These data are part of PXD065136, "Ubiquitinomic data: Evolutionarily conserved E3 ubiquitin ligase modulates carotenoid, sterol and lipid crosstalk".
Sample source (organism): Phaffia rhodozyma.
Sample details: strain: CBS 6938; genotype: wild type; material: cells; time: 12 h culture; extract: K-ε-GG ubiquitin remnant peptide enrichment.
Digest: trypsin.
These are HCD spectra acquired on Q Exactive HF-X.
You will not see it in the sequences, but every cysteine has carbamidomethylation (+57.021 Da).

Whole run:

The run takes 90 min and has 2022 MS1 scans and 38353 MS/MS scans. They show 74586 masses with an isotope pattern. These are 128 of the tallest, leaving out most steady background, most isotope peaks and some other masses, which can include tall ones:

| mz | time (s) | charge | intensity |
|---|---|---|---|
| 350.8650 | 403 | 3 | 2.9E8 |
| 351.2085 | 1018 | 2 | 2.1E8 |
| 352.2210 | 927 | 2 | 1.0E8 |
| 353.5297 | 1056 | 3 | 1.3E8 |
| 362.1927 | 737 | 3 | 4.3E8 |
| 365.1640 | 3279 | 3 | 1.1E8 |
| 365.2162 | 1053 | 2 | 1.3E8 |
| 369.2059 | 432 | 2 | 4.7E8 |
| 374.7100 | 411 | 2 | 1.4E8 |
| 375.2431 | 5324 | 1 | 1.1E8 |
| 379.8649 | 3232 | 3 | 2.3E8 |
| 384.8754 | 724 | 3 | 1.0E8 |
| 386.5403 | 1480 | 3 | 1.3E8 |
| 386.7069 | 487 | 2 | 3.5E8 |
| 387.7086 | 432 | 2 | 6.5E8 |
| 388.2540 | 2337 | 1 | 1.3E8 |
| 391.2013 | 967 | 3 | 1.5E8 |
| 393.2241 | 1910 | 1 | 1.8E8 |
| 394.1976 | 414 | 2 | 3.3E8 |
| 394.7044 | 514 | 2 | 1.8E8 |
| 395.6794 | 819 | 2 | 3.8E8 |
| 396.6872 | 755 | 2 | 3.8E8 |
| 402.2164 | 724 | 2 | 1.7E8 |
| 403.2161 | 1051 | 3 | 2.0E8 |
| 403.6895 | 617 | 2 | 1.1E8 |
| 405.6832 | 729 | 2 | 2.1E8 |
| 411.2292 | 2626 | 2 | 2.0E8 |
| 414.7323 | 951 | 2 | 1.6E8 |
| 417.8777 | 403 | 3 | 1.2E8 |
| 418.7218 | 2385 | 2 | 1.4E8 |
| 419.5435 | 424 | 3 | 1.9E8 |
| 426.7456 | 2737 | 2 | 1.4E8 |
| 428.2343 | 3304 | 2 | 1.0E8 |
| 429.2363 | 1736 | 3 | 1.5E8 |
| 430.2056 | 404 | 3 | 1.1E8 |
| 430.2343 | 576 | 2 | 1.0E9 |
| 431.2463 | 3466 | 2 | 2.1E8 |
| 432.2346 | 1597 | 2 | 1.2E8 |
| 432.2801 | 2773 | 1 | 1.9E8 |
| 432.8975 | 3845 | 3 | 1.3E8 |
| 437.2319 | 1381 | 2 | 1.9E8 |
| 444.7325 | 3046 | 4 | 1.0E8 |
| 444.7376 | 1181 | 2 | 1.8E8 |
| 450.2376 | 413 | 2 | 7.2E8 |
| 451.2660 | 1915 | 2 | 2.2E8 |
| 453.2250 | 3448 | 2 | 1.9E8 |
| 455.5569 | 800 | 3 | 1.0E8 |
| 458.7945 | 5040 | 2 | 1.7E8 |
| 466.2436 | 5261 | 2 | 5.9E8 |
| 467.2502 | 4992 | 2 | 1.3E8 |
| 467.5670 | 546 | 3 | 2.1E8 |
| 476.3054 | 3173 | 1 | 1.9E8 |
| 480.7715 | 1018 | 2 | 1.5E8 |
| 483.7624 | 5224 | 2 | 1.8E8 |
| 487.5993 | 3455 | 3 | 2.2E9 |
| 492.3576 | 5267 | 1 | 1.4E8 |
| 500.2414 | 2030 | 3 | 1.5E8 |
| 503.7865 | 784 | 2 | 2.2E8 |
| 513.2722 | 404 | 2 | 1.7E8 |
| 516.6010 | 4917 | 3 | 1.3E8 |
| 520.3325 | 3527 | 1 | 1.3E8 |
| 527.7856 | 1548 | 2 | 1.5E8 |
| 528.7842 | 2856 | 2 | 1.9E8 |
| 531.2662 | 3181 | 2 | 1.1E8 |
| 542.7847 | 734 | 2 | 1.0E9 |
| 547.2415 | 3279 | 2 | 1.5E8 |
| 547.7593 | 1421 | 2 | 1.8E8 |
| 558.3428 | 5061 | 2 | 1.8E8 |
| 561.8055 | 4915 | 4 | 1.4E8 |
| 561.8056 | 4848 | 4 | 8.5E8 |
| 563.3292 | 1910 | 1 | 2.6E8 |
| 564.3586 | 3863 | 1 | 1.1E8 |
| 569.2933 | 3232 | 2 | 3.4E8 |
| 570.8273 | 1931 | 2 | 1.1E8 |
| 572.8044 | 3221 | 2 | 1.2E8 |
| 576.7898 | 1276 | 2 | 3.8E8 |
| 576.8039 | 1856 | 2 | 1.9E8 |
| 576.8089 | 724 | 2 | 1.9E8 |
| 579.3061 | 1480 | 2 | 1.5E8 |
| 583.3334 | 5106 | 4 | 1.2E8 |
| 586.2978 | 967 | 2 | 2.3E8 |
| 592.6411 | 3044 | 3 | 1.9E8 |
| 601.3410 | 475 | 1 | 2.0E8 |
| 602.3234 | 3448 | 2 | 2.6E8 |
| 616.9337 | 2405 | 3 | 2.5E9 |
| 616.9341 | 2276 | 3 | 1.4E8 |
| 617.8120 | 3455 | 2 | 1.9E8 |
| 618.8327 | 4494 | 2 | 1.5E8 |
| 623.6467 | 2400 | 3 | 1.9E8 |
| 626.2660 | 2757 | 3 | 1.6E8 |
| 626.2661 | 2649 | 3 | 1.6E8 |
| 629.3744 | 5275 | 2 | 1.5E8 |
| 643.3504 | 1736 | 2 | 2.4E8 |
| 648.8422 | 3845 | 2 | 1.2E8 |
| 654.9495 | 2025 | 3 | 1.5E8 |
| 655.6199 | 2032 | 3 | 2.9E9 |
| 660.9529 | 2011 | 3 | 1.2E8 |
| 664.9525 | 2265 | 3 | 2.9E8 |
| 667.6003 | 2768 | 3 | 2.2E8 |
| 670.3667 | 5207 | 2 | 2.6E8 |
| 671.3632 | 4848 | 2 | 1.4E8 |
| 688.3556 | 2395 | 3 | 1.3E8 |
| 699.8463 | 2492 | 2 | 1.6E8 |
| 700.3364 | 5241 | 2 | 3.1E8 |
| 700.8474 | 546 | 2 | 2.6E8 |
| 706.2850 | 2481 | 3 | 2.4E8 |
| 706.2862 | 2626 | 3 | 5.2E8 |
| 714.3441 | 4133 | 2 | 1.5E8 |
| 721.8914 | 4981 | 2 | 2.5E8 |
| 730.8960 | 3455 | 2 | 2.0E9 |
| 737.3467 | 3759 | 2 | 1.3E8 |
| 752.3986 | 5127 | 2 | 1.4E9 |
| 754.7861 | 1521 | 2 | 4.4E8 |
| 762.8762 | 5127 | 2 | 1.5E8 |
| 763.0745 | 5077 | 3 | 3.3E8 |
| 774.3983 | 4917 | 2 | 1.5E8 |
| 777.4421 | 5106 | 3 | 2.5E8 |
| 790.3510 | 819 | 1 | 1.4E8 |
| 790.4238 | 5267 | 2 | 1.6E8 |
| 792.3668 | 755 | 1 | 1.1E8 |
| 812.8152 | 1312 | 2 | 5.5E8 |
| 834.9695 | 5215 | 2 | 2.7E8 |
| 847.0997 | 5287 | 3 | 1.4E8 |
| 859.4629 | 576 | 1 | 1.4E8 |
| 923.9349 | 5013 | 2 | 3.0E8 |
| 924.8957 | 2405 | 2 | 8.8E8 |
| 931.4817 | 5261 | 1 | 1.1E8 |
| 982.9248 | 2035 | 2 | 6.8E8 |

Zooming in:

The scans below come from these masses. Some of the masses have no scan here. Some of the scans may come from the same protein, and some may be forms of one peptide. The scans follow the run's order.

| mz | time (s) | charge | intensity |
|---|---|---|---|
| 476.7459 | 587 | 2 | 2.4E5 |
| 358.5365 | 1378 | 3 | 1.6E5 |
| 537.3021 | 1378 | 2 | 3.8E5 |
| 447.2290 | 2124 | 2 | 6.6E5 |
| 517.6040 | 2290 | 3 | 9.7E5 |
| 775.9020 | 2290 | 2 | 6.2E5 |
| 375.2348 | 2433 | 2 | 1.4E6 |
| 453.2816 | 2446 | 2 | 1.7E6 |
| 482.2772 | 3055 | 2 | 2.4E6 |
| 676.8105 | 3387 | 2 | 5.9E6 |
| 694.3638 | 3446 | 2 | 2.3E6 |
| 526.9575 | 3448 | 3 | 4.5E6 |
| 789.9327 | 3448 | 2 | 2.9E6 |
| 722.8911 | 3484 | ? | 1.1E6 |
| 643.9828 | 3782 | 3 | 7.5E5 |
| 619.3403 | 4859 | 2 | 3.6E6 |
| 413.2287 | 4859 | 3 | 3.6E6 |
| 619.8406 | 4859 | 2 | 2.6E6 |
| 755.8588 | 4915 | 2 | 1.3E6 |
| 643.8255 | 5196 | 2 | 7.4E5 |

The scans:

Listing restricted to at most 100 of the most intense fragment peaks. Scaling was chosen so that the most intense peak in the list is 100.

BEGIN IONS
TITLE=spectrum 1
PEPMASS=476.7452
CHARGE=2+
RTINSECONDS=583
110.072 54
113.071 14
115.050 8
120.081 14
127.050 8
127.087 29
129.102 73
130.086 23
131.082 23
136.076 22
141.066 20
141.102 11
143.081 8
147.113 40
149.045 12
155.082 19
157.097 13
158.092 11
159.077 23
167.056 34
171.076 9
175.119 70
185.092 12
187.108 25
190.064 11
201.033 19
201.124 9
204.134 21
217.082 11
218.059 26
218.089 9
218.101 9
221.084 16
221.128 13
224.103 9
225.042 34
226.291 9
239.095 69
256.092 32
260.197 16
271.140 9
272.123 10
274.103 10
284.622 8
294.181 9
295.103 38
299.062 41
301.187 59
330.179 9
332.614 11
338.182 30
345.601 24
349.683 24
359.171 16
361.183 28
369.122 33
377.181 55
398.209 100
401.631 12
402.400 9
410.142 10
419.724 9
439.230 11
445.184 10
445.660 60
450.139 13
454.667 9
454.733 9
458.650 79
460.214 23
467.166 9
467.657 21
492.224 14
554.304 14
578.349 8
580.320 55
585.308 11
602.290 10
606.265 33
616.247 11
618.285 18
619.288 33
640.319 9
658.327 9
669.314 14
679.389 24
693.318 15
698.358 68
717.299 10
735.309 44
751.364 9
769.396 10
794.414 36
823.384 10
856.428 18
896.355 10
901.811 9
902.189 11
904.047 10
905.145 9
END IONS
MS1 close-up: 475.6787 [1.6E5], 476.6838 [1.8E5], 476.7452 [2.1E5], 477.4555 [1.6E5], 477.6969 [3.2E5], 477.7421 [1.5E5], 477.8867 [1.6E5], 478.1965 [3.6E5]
Peaks accounted for: 175.119 y1, 338.182 y2, 580.320 y3, 679.389 y4, 794.414 y5, 159.077 b2, 274.103 b3, 158.092 y1-NH3, 439.230 y6-H2O(2+), 141.066 b2-H2O, 256.092 b3-H2O, 131.082 a2, 136.076 immonium Y
Matches:
1) GTDVK[GG]YR (prob. 99%)
Protein: Clathrin mu subunit (A0A0F7SR13, Phaffia rhodozyma)

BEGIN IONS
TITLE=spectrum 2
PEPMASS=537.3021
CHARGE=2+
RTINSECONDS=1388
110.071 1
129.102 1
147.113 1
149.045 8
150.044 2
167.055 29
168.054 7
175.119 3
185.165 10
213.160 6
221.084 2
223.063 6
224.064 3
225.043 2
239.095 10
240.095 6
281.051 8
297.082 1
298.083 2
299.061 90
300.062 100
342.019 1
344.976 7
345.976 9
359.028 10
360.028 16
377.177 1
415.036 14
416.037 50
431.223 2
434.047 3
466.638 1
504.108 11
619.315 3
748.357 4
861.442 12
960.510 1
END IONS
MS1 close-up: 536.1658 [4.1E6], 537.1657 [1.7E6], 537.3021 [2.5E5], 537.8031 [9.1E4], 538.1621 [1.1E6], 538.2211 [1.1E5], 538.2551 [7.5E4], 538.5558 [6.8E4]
Peaks accounted for: 175.119 y1, 377.177 y3, 619.315 y4, 748.357 y5, 861.442 y6, 431.223 y6(2+), 960.510 y7, 213.160 b2, 185.165 a2
Matches:
1) LVLEK[GG]SDR (prob. 90%)
Protein: Clathrin mu subunit (A0A0F7SR13, Phaffia rhodozyma)

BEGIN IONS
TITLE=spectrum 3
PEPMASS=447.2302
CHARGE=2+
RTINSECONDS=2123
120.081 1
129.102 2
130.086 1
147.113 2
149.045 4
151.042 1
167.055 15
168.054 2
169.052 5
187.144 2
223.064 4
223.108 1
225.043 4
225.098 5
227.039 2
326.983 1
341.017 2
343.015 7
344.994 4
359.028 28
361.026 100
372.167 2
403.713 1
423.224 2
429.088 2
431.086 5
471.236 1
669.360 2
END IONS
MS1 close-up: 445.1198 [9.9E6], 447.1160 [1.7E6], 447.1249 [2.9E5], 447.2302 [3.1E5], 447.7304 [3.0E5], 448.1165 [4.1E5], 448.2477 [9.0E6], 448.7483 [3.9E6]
Peaks accounted for: 147.113 y1, 423.224 y3, 669.360 y5, 403.713 y6(2+), 225.098 b2, 372.167 b3, 471.236 b4, 129.102 y1-H2O, 130.086 y1-NH3, 120.081 immonium F
Matches:
1) SHFVFEK (prob. 90%)
Protein: thioredoxin-dependent peroxiredoxin (A0A0F7SKR1, Phaffia rhodozyma)

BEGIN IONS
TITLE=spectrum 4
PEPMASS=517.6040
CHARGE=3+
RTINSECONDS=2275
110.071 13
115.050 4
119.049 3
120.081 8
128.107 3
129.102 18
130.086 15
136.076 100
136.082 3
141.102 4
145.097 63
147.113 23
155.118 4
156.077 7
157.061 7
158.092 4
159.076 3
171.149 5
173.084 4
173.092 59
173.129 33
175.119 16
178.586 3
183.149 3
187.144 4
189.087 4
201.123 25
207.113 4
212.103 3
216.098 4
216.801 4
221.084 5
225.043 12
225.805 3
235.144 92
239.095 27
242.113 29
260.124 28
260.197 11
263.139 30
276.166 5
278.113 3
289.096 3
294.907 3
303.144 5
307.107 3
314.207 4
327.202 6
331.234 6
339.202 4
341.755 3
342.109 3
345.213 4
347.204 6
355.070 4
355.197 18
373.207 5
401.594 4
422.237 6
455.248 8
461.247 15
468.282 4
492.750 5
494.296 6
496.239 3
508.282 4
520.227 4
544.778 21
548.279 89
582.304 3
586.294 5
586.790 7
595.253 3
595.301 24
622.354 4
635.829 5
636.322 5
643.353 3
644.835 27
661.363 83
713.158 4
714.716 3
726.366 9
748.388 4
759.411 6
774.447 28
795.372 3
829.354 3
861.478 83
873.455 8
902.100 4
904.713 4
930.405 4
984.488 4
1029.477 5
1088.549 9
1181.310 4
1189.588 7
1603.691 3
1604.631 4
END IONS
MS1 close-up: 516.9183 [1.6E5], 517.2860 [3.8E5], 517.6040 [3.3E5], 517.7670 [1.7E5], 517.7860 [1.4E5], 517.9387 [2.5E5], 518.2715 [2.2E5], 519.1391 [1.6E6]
Peaks accounted for: 147.113 y1, 260.197 y2, 331.234 y3, 494.296 y4, 622.354 y5, 759.411 y6, 873.455 y7, 1088.549 y9, 544.778 y9(2+), 1189.588 y10, 595.301 y10(2+), 644.835 y11(2+), 726.366 y12(2+), 263.139 b2, 129.102 y1-H2O, 130.086 y1-NH3, 314.207 y3-NH3, 984.488 y8-NH3, 492.750 y8-NH3(2+), 586.294 y10-H2O(2+), 586.790 y10-NH3(2+), 635.829 y11-H2O(2+), 636.322 y11-NH3(2+), 235.144 a2, 110.071 immonium H, 136.076 immonium Y
Matches:
1) VYVTSQNHQYALK (prob. 99%)
Protein: Carbamoyl phosphate synthase arginine-specific small chain (A0A0F7SLF5, Phaffia rhodozyma)
Probably mixed in: TASLLSNATR, 2+, precursor 517.29. Ions: 173.092 b2, 175.119 y1, 260.124 b3, 276.166 y2, 347.204 y3, 373.207 b4, 461.247 y4, 548.279 y5, 661.363 y6, 774.447 y7, 861.478 y8

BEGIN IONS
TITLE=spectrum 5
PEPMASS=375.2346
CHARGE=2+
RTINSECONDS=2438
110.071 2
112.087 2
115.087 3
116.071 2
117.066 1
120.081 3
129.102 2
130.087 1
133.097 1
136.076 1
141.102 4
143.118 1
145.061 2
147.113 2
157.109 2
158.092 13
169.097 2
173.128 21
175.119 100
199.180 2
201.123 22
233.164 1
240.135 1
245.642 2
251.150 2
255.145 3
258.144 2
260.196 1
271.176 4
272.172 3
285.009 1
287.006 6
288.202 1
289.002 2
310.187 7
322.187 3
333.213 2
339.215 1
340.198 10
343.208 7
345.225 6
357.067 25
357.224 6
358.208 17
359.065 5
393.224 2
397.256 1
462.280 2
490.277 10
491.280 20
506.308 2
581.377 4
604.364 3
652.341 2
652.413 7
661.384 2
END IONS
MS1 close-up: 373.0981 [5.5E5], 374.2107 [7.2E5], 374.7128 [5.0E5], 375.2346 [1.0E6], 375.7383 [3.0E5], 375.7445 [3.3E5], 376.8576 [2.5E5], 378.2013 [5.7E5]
Peaks accounted for: 147.113 y1, 260.196 y2, 397.256 y3, 581.377 y5, 652.413 y6, 169.097 b2, 240.135 b3, 490.277 b5, 245.642 b5(2+), 129.102 y1-H2O, 130.087 y1-NH3, 141.102 a2, 462.280 a5, 110.071 immonium H
Matches:
1) PAALHLK (prob. 85%)
2) none of these (prob. 15%)
Protein: Carbamoyl phosphate synthase arginine-specific small chain (A0A0F7SLF5, Phaffia rhodozyma)

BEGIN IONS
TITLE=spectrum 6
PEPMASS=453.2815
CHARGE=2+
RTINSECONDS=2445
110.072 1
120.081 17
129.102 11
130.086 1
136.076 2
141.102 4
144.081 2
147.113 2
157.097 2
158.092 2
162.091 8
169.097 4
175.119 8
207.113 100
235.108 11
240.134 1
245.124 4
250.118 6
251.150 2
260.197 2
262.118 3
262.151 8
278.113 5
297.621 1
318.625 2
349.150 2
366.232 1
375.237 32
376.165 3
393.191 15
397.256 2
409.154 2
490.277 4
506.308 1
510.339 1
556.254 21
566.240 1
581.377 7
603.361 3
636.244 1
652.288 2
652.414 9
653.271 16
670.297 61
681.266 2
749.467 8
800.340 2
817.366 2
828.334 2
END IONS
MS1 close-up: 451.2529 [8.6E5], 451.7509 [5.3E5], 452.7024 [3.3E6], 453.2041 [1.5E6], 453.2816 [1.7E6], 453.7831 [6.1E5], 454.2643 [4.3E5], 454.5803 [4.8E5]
Relative to scan 5, this peptide measures about 156.09 Da heavier. The peaks in common include that scan's y1, y2, y3, y5 and y6.
Peaks accounted for: 147.113 y1, 260.197 y2, 397.256 y3, 510.339 y4, 581.377 y5, 652.414 y6, 749.467 y7, 375.237 y7(2+), 157.097 b2, 130.086 y1-NH3, 129.102 a2, 110.072 immonium H
Matches:
1) GVPAALHLK (prob. 99%)
Protein: Carbamoyl phosphate synthase arginine-specific small chain (A0A0F7SLF5, Phaffia rhodozyma)
Probably mixed in: SFNYMSR, 2+, precursor 452.70. Ions: 175.119 y1, 235.108 b2, 262.151 y2, 349.150 b3, 393.191 y3, 556.254 y4, 670.297 y5, 817.366 y6

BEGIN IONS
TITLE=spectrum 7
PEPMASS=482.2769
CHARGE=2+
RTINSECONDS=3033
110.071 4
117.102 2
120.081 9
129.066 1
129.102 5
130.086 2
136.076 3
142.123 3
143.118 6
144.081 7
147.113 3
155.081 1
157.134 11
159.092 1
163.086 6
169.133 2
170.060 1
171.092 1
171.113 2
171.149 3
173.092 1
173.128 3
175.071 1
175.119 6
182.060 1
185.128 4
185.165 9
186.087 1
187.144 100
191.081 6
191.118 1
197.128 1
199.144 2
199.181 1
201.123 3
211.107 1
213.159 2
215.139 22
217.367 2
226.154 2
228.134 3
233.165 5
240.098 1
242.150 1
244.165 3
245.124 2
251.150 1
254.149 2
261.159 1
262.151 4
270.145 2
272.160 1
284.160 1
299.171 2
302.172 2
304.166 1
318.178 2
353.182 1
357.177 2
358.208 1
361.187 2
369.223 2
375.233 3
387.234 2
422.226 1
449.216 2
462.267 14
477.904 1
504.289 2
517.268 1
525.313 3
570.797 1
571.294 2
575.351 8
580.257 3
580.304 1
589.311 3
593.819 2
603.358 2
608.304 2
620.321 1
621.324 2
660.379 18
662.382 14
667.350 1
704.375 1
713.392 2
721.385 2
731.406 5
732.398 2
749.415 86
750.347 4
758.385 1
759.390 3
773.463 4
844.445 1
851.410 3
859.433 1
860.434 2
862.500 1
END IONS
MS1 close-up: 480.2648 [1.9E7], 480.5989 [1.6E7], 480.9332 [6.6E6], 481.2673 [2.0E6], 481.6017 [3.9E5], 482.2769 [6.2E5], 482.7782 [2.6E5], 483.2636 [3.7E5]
Peaks accounted for: 175.119 y1, 262.151 y2, 375.233 y3, 462.267 y4, 575.351 y5, 662.382 y6, 749.415 y7, 862.500 y8, 215.139 b2, 302.172 b3, 245.124 y2-NH3, 358.208 y3-NH3, 731.406 y7-H2O, 197.128 b2-H2O, 284.160 b3-H2O, 187.144 a2, 173.128 internal LS-CO, 175.071 internal SS, 201.123 internal LS
Matches:
1) TLSSLSLSR (prob. 99%)
Protein: Serine/threonine-protein phosphatase (A0A0F7SFV5, Phaffia rhodozyma)

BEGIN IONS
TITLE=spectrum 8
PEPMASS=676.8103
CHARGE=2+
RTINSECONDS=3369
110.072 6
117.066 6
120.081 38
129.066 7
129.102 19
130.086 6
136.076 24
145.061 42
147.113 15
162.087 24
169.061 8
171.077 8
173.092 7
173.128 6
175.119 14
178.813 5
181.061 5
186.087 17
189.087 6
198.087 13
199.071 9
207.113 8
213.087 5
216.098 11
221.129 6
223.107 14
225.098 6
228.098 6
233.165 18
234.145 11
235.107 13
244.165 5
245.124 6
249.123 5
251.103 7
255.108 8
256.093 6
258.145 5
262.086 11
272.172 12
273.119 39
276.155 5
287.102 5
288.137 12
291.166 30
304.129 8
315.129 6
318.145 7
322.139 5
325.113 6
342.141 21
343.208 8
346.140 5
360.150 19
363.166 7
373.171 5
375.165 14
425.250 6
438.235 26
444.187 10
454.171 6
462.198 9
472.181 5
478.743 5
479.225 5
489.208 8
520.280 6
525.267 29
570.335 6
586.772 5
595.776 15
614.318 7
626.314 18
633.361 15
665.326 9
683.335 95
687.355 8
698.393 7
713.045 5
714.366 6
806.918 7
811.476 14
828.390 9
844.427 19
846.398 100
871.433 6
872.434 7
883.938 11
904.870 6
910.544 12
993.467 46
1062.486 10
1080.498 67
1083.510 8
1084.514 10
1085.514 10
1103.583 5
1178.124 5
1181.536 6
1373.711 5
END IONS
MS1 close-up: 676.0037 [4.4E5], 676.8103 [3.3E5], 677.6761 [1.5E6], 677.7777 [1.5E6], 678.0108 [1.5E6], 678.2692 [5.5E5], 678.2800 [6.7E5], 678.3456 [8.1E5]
Peaks accounted for: 147.113 y1, 234.145 y2, 291.166 y3, 438.235 y4, 525.267 y5, 626.314 y6, 683.335 y7, 846.398 y8, 993.467 y9, 1080.498 y10, 145.061 b2, 273.119 b3, 360.150 b4, 129.102 y1-H2O, 130.086 y1-NH3, 665.326 y7-H2O, 828.390 y8-H2O, 1062.486 y10-H2O, 595.776 y11-H2O(2+), 255.108 b3-H2O, 256.093 b3-NH3, 342.141 b4-H2O, 489.208 b5-H2O, 117.066 a2, 245.124 a3, 171.077 internal TS-H2O, 186.087 internal GQ, 189.087 internal TS, 198.087 internal QS-H2O, 207.113 internal SF-CO, 216.098 internal QS, 235.107 internal SF, 304.129 internal YGT-H2O, 322.139 internal YGT, 363.166 internal QSF, 120.081 immonium F, 136.076 immonium Y
Matches:
1) SGQSFYGTSFGSK (prob. 99%)
Protein: Carbamoyl phosphate synthase arginine-specific small chain (A0A0F7SLF5, Phaffia rhodozyma)

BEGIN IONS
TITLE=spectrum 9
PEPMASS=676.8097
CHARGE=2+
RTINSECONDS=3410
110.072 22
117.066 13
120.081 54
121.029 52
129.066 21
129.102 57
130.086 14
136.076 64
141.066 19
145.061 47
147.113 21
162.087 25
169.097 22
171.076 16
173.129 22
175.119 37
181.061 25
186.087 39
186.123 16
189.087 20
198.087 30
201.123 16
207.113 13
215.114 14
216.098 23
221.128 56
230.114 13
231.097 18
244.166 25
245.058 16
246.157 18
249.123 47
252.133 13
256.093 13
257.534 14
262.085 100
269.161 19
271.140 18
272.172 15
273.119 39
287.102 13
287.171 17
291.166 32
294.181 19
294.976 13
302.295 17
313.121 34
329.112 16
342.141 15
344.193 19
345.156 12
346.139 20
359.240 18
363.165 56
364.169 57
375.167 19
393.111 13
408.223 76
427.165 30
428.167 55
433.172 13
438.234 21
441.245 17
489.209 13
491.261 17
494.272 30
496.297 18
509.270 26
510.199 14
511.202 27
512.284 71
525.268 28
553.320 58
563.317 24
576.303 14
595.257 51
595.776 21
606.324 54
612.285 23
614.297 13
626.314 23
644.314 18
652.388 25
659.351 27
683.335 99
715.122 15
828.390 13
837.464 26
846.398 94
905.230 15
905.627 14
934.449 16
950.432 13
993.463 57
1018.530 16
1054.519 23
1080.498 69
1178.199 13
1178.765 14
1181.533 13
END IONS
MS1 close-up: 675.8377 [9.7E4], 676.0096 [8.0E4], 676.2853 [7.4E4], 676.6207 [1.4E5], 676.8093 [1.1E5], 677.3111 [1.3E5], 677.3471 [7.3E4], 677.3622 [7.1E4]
Same precursor as scan 8. The peaks in common include that scan's y3, y4, y5, y6, y7, y8, y9 and y10.
Peaks accounted for: 147.113 y1, 291.166 y3, 438.234 y4, 525.268 y5, 626.314 y6, 683.335 y7, 846.398 y8, 993.463 y9, 1080.498 y10, 145.061 b2, 273.119 b3, 129.102 y1-H2O, 130.086 y1-NH3, 828.390 y8-H2O, 595.776 y11-H2O(2+), 256.093 b3-NH3, 342.141 b4-H2O, 489.209 b5-H2O, 117.066 a2, 345.156 internal QSF-H2O, 363.165 internal QSF, 120.081 immonium F, 136.076 immonium Y
Matches:
1) SGQSFYGTSFGSK (prob. 99%)
Protein: Carbamoyl phosphate synthase arginine-specific small chain (A0A0F7SLF5, Phaffia rhodozyma)

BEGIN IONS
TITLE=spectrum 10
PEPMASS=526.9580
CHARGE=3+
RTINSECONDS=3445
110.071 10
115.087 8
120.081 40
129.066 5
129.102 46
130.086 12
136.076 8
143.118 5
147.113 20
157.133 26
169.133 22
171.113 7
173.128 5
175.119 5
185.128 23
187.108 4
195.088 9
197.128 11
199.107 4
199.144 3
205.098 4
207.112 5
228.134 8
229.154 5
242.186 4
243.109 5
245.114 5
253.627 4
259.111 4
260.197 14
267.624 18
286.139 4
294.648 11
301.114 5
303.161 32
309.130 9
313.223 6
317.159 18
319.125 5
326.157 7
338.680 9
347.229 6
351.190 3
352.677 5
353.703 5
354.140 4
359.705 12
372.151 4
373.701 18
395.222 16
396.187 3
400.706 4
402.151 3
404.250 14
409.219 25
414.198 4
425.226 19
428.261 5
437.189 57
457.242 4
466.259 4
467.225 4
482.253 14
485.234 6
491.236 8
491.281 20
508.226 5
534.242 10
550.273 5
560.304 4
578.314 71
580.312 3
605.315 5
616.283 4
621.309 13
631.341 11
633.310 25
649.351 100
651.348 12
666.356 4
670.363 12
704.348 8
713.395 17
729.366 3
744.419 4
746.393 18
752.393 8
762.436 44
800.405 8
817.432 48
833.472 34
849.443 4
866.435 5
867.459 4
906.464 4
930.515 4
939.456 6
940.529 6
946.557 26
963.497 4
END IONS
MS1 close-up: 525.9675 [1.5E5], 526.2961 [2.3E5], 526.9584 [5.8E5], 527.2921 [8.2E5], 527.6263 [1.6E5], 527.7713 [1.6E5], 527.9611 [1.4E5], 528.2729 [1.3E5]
Peaks accounted for: 147.113 y1, 260.197 y2, 347.229 y3, 404.250 y4, 491.281 y5, 578.314 y6, 649.351 y7, 762.436 y8, 833.472 y9, 946.557 y10, 195.088 b2, 309.130 b3, 437.189 b4, 534.242 b5, 267.624 b5(2+), 633.310 b6, 317.159 b6(2+), 746.393 b7, 373.701 b7(2+), 817.432 b8, 409.219 b8(2+), 930.515 b9, 129.102 y1-H2O, 130.086 y1-NH3, 242.186 y2-H2O, 560.304 y6-H2O, 631.341 y7-H2O, 744.419 y8-H2O, 259.111 b5-NH3(2+), 616.283 b6-NH3, 729.366 b7-NH3, 800.405 b8-NH3, 400.706 b8-NH3(2+), 605.315 a6, 157.133 internal LA-CO, 169.133 internal PV-CO, 185.128 internal LA, 197.128 internal PV, 243.109 internal NQ, 319.125 internal SSGS, 110.071 immonium H
Matches:
1) GHNQPVLALASSGSIK (prob. 99%)
Protein: Carbamoyl phosphate synthase arginine-specific small chain (A0A0F7SLF5, Phaffia rhodozyma)

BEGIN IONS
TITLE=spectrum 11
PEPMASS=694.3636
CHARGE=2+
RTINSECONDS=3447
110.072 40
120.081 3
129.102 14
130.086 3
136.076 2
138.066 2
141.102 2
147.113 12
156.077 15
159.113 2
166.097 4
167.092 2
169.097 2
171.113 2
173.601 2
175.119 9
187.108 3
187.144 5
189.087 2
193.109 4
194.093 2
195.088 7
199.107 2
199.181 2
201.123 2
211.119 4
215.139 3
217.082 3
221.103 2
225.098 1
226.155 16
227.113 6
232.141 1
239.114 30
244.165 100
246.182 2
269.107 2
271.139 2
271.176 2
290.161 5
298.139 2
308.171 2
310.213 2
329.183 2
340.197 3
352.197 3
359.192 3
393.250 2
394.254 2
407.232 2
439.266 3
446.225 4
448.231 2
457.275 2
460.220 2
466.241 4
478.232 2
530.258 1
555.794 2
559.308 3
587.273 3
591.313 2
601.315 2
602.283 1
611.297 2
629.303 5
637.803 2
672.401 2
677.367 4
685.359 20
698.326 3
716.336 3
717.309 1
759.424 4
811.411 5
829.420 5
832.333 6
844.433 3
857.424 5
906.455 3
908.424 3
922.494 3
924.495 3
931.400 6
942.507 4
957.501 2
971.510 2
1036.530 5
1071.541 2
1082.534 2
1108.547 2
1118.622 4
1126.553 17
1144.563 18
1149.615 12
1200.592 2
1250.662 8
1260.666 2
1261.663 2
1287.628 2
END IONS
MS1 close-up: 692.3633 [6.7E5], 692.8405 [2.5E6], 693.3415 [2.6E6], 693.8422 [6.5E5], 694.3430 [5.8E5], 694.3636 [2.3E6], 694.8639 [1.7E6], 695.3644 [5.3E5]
Peaks accounted for: 147.113 y1, 244.165 y2, 359.192 y3, 446.225 y4, 559.308 y5, 759.424 y7, 922.494 y8, 1036.530 y9, 1149.615 y10, 1250.662 y11, 239.114 b2, 352.197 b3, 466.241 b4, 629.303 b5, 716.336 b6, 829.420 b7, 942.507 b8, 1144.563 b10, 129.102 y1-H2O, 130.086 y1-NH3, 226.155 y2-H2O, 221.103 b2-H2O, 448.231 b4-H2O, 611.297 b5-H2O, 698.326 b6-H2O, 811.411 b7-H2O, 924.495 b8-H2O, 1126.553 b10-H2O, 211.119 a2, 685.359 precursor-H2O(2+), 187.144 internal TL-CO, 201.123 internal SL, 215.139 internal TL, 329.183 internal TLN, 478.232 internal LNYS, 110.072 immonium H, 136.076 immonium Y
Matches:
1) HTLNYSLLSDPK (prob. 99%)
Protein: thioredoxin-dependent peroxiredoxin (A0A0F7SKR1, Phaffia rhodozyma)

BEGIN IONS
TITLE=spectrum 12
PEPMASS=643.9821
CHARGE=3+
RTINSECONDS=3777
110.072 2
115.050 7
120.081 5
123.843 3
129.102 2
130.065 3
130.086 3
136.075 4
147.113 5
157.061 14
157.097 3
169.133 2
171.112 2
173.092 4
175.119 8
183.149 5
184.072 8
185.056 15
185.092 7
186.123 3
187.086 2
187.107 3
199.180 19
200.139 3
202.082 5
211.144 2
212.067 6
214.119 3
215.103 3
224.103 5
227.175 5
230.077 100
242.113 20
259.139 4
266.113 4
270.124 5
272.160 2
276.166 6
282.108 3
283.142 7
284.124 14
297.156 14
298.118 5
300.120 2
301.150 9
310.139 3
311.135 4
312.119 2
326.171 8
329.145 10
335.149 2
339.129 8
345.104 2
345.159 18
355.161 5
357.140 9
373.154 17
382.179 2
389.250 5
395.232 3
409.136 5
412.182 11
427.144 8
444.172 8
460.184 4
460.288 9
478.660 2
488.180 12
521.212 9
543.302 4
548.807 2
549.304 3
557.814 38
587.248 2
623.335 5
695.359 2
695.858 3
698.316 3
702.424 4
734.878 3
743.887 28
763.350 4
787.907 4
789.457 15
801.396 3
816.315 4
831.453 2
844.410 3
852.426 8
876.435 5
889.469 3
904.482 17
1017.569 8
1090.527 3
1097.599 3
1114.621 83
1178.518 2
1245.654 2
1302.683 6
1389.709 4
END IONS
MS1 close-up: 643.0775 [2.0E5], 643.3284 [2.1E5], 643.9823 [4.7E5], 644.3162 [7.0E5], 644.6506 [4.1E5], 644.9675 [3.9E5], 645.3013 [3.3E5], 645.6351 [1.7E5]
Peaks accounted for: no assignments
Matches: none found

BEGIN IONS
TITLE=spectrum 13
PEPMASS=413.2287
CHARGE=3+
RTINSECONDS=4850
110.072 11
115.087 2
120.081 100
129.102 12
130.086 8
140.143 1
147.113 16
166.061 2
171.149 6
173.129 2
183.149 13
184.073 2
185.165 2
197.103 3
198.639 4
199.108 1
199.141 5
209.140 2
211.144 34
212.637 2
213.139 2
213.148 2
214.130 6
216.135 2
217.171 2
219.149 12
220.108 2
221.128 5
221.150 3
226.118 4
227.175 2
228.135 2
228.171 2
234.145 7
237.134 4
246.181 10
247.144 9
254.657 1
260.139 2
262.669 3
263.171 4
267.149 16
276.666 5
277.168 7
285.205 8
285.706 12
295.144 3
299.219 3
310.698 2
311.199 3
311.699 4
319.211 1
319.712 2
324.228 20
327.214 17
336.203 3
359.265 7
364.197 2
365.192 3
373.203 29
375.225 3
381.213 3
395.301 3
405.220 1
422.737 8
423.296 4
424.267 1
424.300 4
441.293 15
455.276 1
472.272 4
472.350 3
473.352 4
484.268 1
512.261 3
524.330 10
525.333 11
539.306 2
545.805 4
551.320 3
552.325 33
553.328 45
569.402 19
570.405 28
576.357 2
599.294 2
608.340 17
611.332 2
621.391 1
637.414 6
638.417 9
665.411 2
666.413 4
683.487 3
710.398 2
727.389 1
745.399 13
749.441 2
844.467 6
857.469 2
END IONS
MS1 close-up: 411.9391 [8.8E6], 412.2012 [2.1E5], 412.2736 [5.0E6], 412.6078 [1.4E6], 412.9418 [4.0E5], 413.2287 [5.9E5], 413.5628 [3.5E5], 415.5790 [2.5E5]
Peaks accounted for: 147.113 y1, 234.145 y2, 381.213 y3, 551.320 y5, 608.340 y6, 745.399 y7, 373.203 y7(2+), 844.467 y8, 422.737 y8(2+), 472.272 y9(2+), 545.805 y10(2+), 295.144 b2, 857.469 b8, 129.102 y1-H2O, 130.086 y1-NH3, 216.135 y2-H2O, 727.389 y7-H2O, 364.197 y7-H2O(2+), 267.149 a2, 228.135 internal GGL, 336.203 internal VVH, 365.192 internal HGGL, 110.072 immonium H, 120.081 immonium F
Matches:
1) FFVVHGGLFSK (prob. 99%)
Protein: Serine/threonine-protein phosphatase (A0A0F7SFV5, Phaffia rhodozyma)
Probably mixed in: GRLPQIPLIVK, 3+, precursor 411.94. Ions: 214.130 b2, 246.181 y2, 327.214 b3, 359.265 y3, 424.267 b4, 472.350 y4, 552.325 b5, 569.402 y5, 665.411 b6

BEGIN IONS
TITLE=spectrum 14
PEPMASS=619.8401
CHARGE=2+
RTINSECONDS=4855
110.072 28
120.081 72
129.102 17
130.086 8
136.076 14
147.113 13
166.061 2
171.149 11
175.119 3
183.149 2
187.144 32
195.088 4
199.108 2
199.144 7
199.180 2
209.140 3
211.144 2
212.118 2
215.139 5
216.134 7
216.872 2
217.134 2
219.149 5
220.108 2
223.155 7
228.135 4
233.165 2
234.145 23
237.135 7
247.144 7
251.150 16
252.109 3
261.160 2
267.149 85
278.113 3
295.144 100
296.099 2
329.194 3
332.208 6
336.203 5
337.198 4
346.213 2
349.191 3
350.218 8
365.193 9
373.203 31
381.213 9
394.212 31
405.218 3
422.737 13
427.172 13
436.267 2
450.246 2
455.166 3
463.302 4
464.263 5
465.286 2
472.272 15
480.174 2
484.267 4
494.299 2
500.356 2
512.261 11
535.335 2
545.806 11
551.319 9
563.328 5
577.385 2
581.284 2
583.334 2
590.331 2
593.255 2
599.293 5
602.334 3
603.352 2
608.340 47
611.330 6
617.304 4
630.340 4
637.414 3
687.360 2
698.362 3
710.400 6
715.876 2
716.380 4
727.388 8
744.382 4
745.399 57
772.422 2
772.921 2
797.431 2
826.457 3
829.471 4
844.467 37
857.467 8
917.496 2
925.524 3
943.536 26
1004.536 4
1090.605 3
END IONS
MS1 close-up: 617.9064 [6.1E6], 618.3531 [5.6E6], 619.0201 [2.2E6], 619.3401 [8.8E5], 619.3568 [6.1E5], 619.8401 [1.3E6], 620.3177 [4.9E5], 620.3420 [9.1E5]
Peaks accounted for: 147.113 y1, 234.145 y2, 381.213 y3, 494.299 y4, 551.319 y5, 608.340 y6, 745.399 y7, 373.203 y7(2+), 844.467 y8, 422.737 y8(2+), 943.536 y9, 472.272 y9(2+), 1090.605 y10, 545.806 y10(2+), 295.144 b2, 394.212 b3, 630.340 b5, 687.360 b6, 744.382 b7, 857.467 b8, 1004.536 b9, 129.102 y1-H2O, 130.086 y1-NH3, 216.134 y2-H2O, 590.331 y6-H2O, 727.388 y7-H2O, 826.457 y8-H2O, 925.524 y9-H2O, 267.149 a2, 829.471 a8, 171.149 internal VV-CO, 195.088 internal HG, 199.144 internal VV, 209.140 internal VH-CO, 219.149 internal FV-CO, 228.135 internal GGL, 233.165 internal LF-CO, 237.135 internal VH, 247.144 internal FV, 252.109 internal HGG, 261.160 internal LF, 336.203 internal VVH, 346.213 internal FVV, 365.193 internal HGGL, 110.072 immonium H, 120.081 immonium F
Matches:
1) FFVVHGGLFSK isolated at M+1 (prob. 99%)
Protein: Serine/threonine-protein phosphatase (A0A0F7SFV5, Phaffia rhodozyma)

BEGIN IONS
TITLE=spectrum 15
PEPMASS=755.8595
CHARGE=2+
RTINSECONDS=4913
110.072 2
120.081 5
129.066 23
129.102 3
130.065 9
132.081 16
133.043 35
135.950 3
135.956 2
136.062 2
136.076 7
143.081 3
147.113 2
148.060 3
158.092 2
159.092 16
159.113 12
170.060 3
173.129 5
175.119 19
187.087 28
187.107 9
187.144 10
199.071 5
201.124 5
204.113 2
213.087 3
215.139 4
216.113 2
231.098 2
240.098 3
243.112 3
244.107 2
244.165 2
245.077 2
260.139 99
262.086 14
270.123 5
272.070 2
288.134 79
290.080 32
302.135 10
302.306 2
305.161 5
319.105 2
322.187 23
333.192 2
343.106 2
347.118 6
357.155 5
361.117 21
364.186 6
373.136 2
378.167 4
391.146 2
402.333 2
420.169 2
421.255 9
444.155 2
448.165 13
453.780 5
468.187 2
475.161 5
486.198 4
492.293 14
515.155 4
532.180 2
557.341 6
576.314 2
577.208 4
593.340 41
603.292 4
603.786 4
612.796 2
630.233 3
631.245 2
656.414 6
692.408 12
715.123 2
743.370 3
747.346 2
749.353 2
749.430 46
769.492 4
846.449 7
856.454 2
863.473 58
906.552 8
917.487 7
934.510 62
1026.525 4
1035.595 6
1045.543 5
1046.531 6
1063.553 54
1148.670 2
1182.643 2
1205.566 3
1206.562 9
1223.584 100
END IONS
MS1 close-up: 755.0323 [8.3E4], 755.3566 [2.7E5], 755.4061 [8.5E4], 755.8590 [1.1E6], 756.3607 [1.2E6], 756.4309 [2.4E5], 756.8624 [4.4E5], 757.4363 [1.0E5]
Peaks accounted for: 175.119 y1, 322.187 y2, 421.255 y3, 492.293 y4, 593.340 y5, 692.408 y6, 749.430 y7, 863.473 y8, 934.510 y9, 1063.553 y10, 1223.584 y11, 288.134 b2, 448.165 b3, 577.208 b4, 158.092 y1-NH3, 305.161 y2-NH3, 576.314 y5-NH3, 846.449 y8-NH3, 917.487 y9-NH3, 1045.543 y10-H2O, 1046.531 y10-NH3, 1205.566 y11-H2O, 1206.562 y11-NH3, 603.292 y11-H2O(2+), 603.786 y11-NH3(2+), 270.123 b2-H2O, 630.233 b5-H2O, 260.139 a2, 420.169 a3, 747.346 precursor-NH3(2+), 262.086 internal CE-CO, 272.070 internal CE-H2O, 290.080 internal CE, 343.106 internal CEA-H2O, 347.118 internal WC, 361.117 internal CEA, 475.161 internal CEAN, 120.081 immonium F, 133.043 immonium C(cam), 159.092 immonium W
Matches:
1) TWCEANGVTAVFR (prob. 99%)
Protein: Serine/threonine-protein phosphatase (A0A0F7SFV5, Phaffia rhodozyma)
Probably mixed in: SIYIEHIVPAITR, 2+, precursor 756.43. Ions: 201.124 b2, 364.186 b3, 557.341 y5, 656.414 y6, 743.370 b6, 769.492 y7, 856.454 b7, 906.552 y8, 1035.595 y9

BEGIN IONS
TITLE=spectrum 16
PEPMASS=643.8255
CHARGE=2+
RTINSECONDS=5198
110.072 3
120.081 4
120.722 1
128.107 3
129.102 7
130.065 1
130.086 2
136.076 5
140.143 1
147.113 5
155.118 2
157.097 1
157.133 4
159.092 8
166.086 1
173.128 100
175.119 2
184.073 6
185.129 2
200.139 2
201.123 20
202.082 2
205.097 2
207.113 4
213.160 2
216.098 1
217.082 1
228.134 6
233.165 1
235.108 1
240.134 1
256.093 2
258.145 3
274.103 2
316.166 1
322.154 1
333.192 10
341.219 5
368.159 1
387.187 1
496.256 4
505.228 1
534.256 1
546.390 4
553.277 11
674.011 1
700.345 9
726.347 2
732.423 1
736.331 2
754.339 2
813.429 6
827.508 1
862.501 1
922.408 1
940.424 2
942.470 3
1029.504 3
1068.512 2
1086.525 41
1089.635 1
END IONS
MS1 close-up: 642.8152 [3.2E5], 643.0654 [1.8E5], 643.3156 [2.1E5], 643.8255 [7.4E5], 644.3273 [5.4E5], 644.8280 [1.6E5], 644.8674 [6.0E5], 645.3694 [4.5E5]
Peaks accounted for: 147.113 y1, 333.192 y2, 496.256 y3, 553.277 y4, 700.345 y5, 813.429 y6, 942.470 y7, 1029.504 y8, 1086.525 y9, 201.123 b2, 258.145 b3, 129.102 y1-H2O, 130.086 y1-NH3, 316.166 y2-NH3, 1068.512 y9-H2O, 240.134 b3-H2O, 173.128 a2, 157.097 internal VG, 205.097 internal FG, 217.082 internal SE, 256.093 internal GSE-H2O, 274.103 internal GSE, 368.159 internal FGY, 387.187 internal GSEL, 120.081 immonium F, 136.076 immonium Y, 159.092 immonium W
Matches:
1) TVGSELFGYWK (prob. 99%)
Protein: Soluble epoxide hydrolase (A0A0F7SPE2, Phaffia rhodozyma)

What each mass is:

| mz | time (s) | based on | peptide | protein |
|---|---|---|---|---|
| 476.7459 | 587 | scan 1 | GTDVK[GG]YR | Clathrin mu subunit (A0A0F7SR13) |
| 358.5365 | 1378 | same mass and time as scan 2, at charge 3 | LVLEK[GG]SDR | Clathrin mu subunit (A0A0F7SR13) |
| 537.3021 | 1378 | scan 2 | LVLEK[GG]SDR | Clathrin mu subunit (A0A0F7SR13) |
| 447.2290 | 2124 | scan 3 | SHFVFEK | thioredoxin-dependent peroxiredoxin (A0A0F7SKR1) |
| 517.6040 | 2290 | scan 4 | VYVTSQNHQYALK | Carbamoyl phosphate synthase arginine-specific small chain (A0A0F7SLF5) |
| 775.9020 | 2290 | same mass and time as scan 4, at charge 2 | VYVTSQNHQYALK | Carbamoyl phosphate synthase arginine-specific small chain (A0A0F7SLF5) |
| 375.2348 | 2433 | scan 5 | PAALHLK | Carbamoyl phosphate synthase arginine-specific small chain (A0A0F7SLF5) |
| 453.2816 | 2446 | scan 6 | GVPAALHLK | Carbamoyl phosphate synthase arginine-specific small chain (A0A0F7SLF5) |
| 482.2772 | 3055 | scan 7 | TLSSLSLSR | Serine/threonine-protein phosphatase (A0A0F7SFV5) |
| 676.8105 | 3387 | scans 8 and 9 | SGQSFYGTSFGSK | Carbamoyl phosphate synthase arginine-specific small chain (A0A0F7SLF5) |
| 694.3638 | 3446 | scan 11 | HTLNYSLLSDPK | thioredoxin-dependent peroxiredoxin (A0A0F7SKR1) |
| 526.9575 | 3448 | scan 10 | GHNQPVLALASSGSIK | Carbamoyl phosphate synthase arginine-specific small chain (A0A0F7SLF5) |
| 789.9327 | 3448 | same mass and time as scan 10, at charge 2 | GHNQPVLALASSGSIK | Carbamoyl phosphate synthase arginine-specific small chain (A0A0F7SLF5) |
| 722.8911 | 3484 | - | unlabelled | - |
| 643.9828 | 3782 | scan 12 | unlabelled | - |
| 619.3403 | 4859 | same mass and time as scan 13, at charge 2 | FFVVHGGLFSK | Serine/threonine-protein phosphatase (A0A0F7SFV5) |
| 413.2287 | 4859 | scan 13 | FFVVHGGLFSK | Serine/threonine-protein phosphatase (A0A0F7SFV5) |
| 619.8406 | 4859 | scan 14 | FFVVHGGLFSK isolated at M+1 | Serine/threonine-protein phosphatase (A0A0F7SFV5) |
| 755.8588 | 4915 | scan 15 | TWCEANGVTAVFR | Serine/threonine-protein phosphatase (A0A0F7SFV5) |
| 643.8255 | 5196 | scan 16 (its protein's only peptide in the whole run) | TVGSELFGYWK | Soluble epoxide hydrolase (A0A0F7SPE2) (rests on one peptide) |

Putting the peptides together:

- Scans 1 and 2: 2 peptides of Clathrin mu subunit (A0A0F7SR13, Phaffia rhodozyma). These scans cover residues 162-168 and 219-226 of its 425 residues.
- Scans 3 and 11: 2 peptides of thioredoxin-dependent peroxiredoxin (A0A0F7SKR1, Phaffia rhodozyma). These scans cover residues 186-197 and 215-221 of its 251 residues.
- Scans 4, 5, 6, 8, 9 and 10: 5 peptides of Carbamoyl phosphate synthase arginine-specific small chain (A0A0F7SLF5, Phaffia rhodozyma). These scans cover residues 34-55, 317-332 and 336-348 of its 438 residues.
- Scans 7, 13, 14 and 15: 3 peptides of Serine/threonine-protein phosphatase (A0A0F7SFV5, Phaffia rhodozyma). These scans cover residues 409-417, 432-442 and 498-510 of its 581 residues.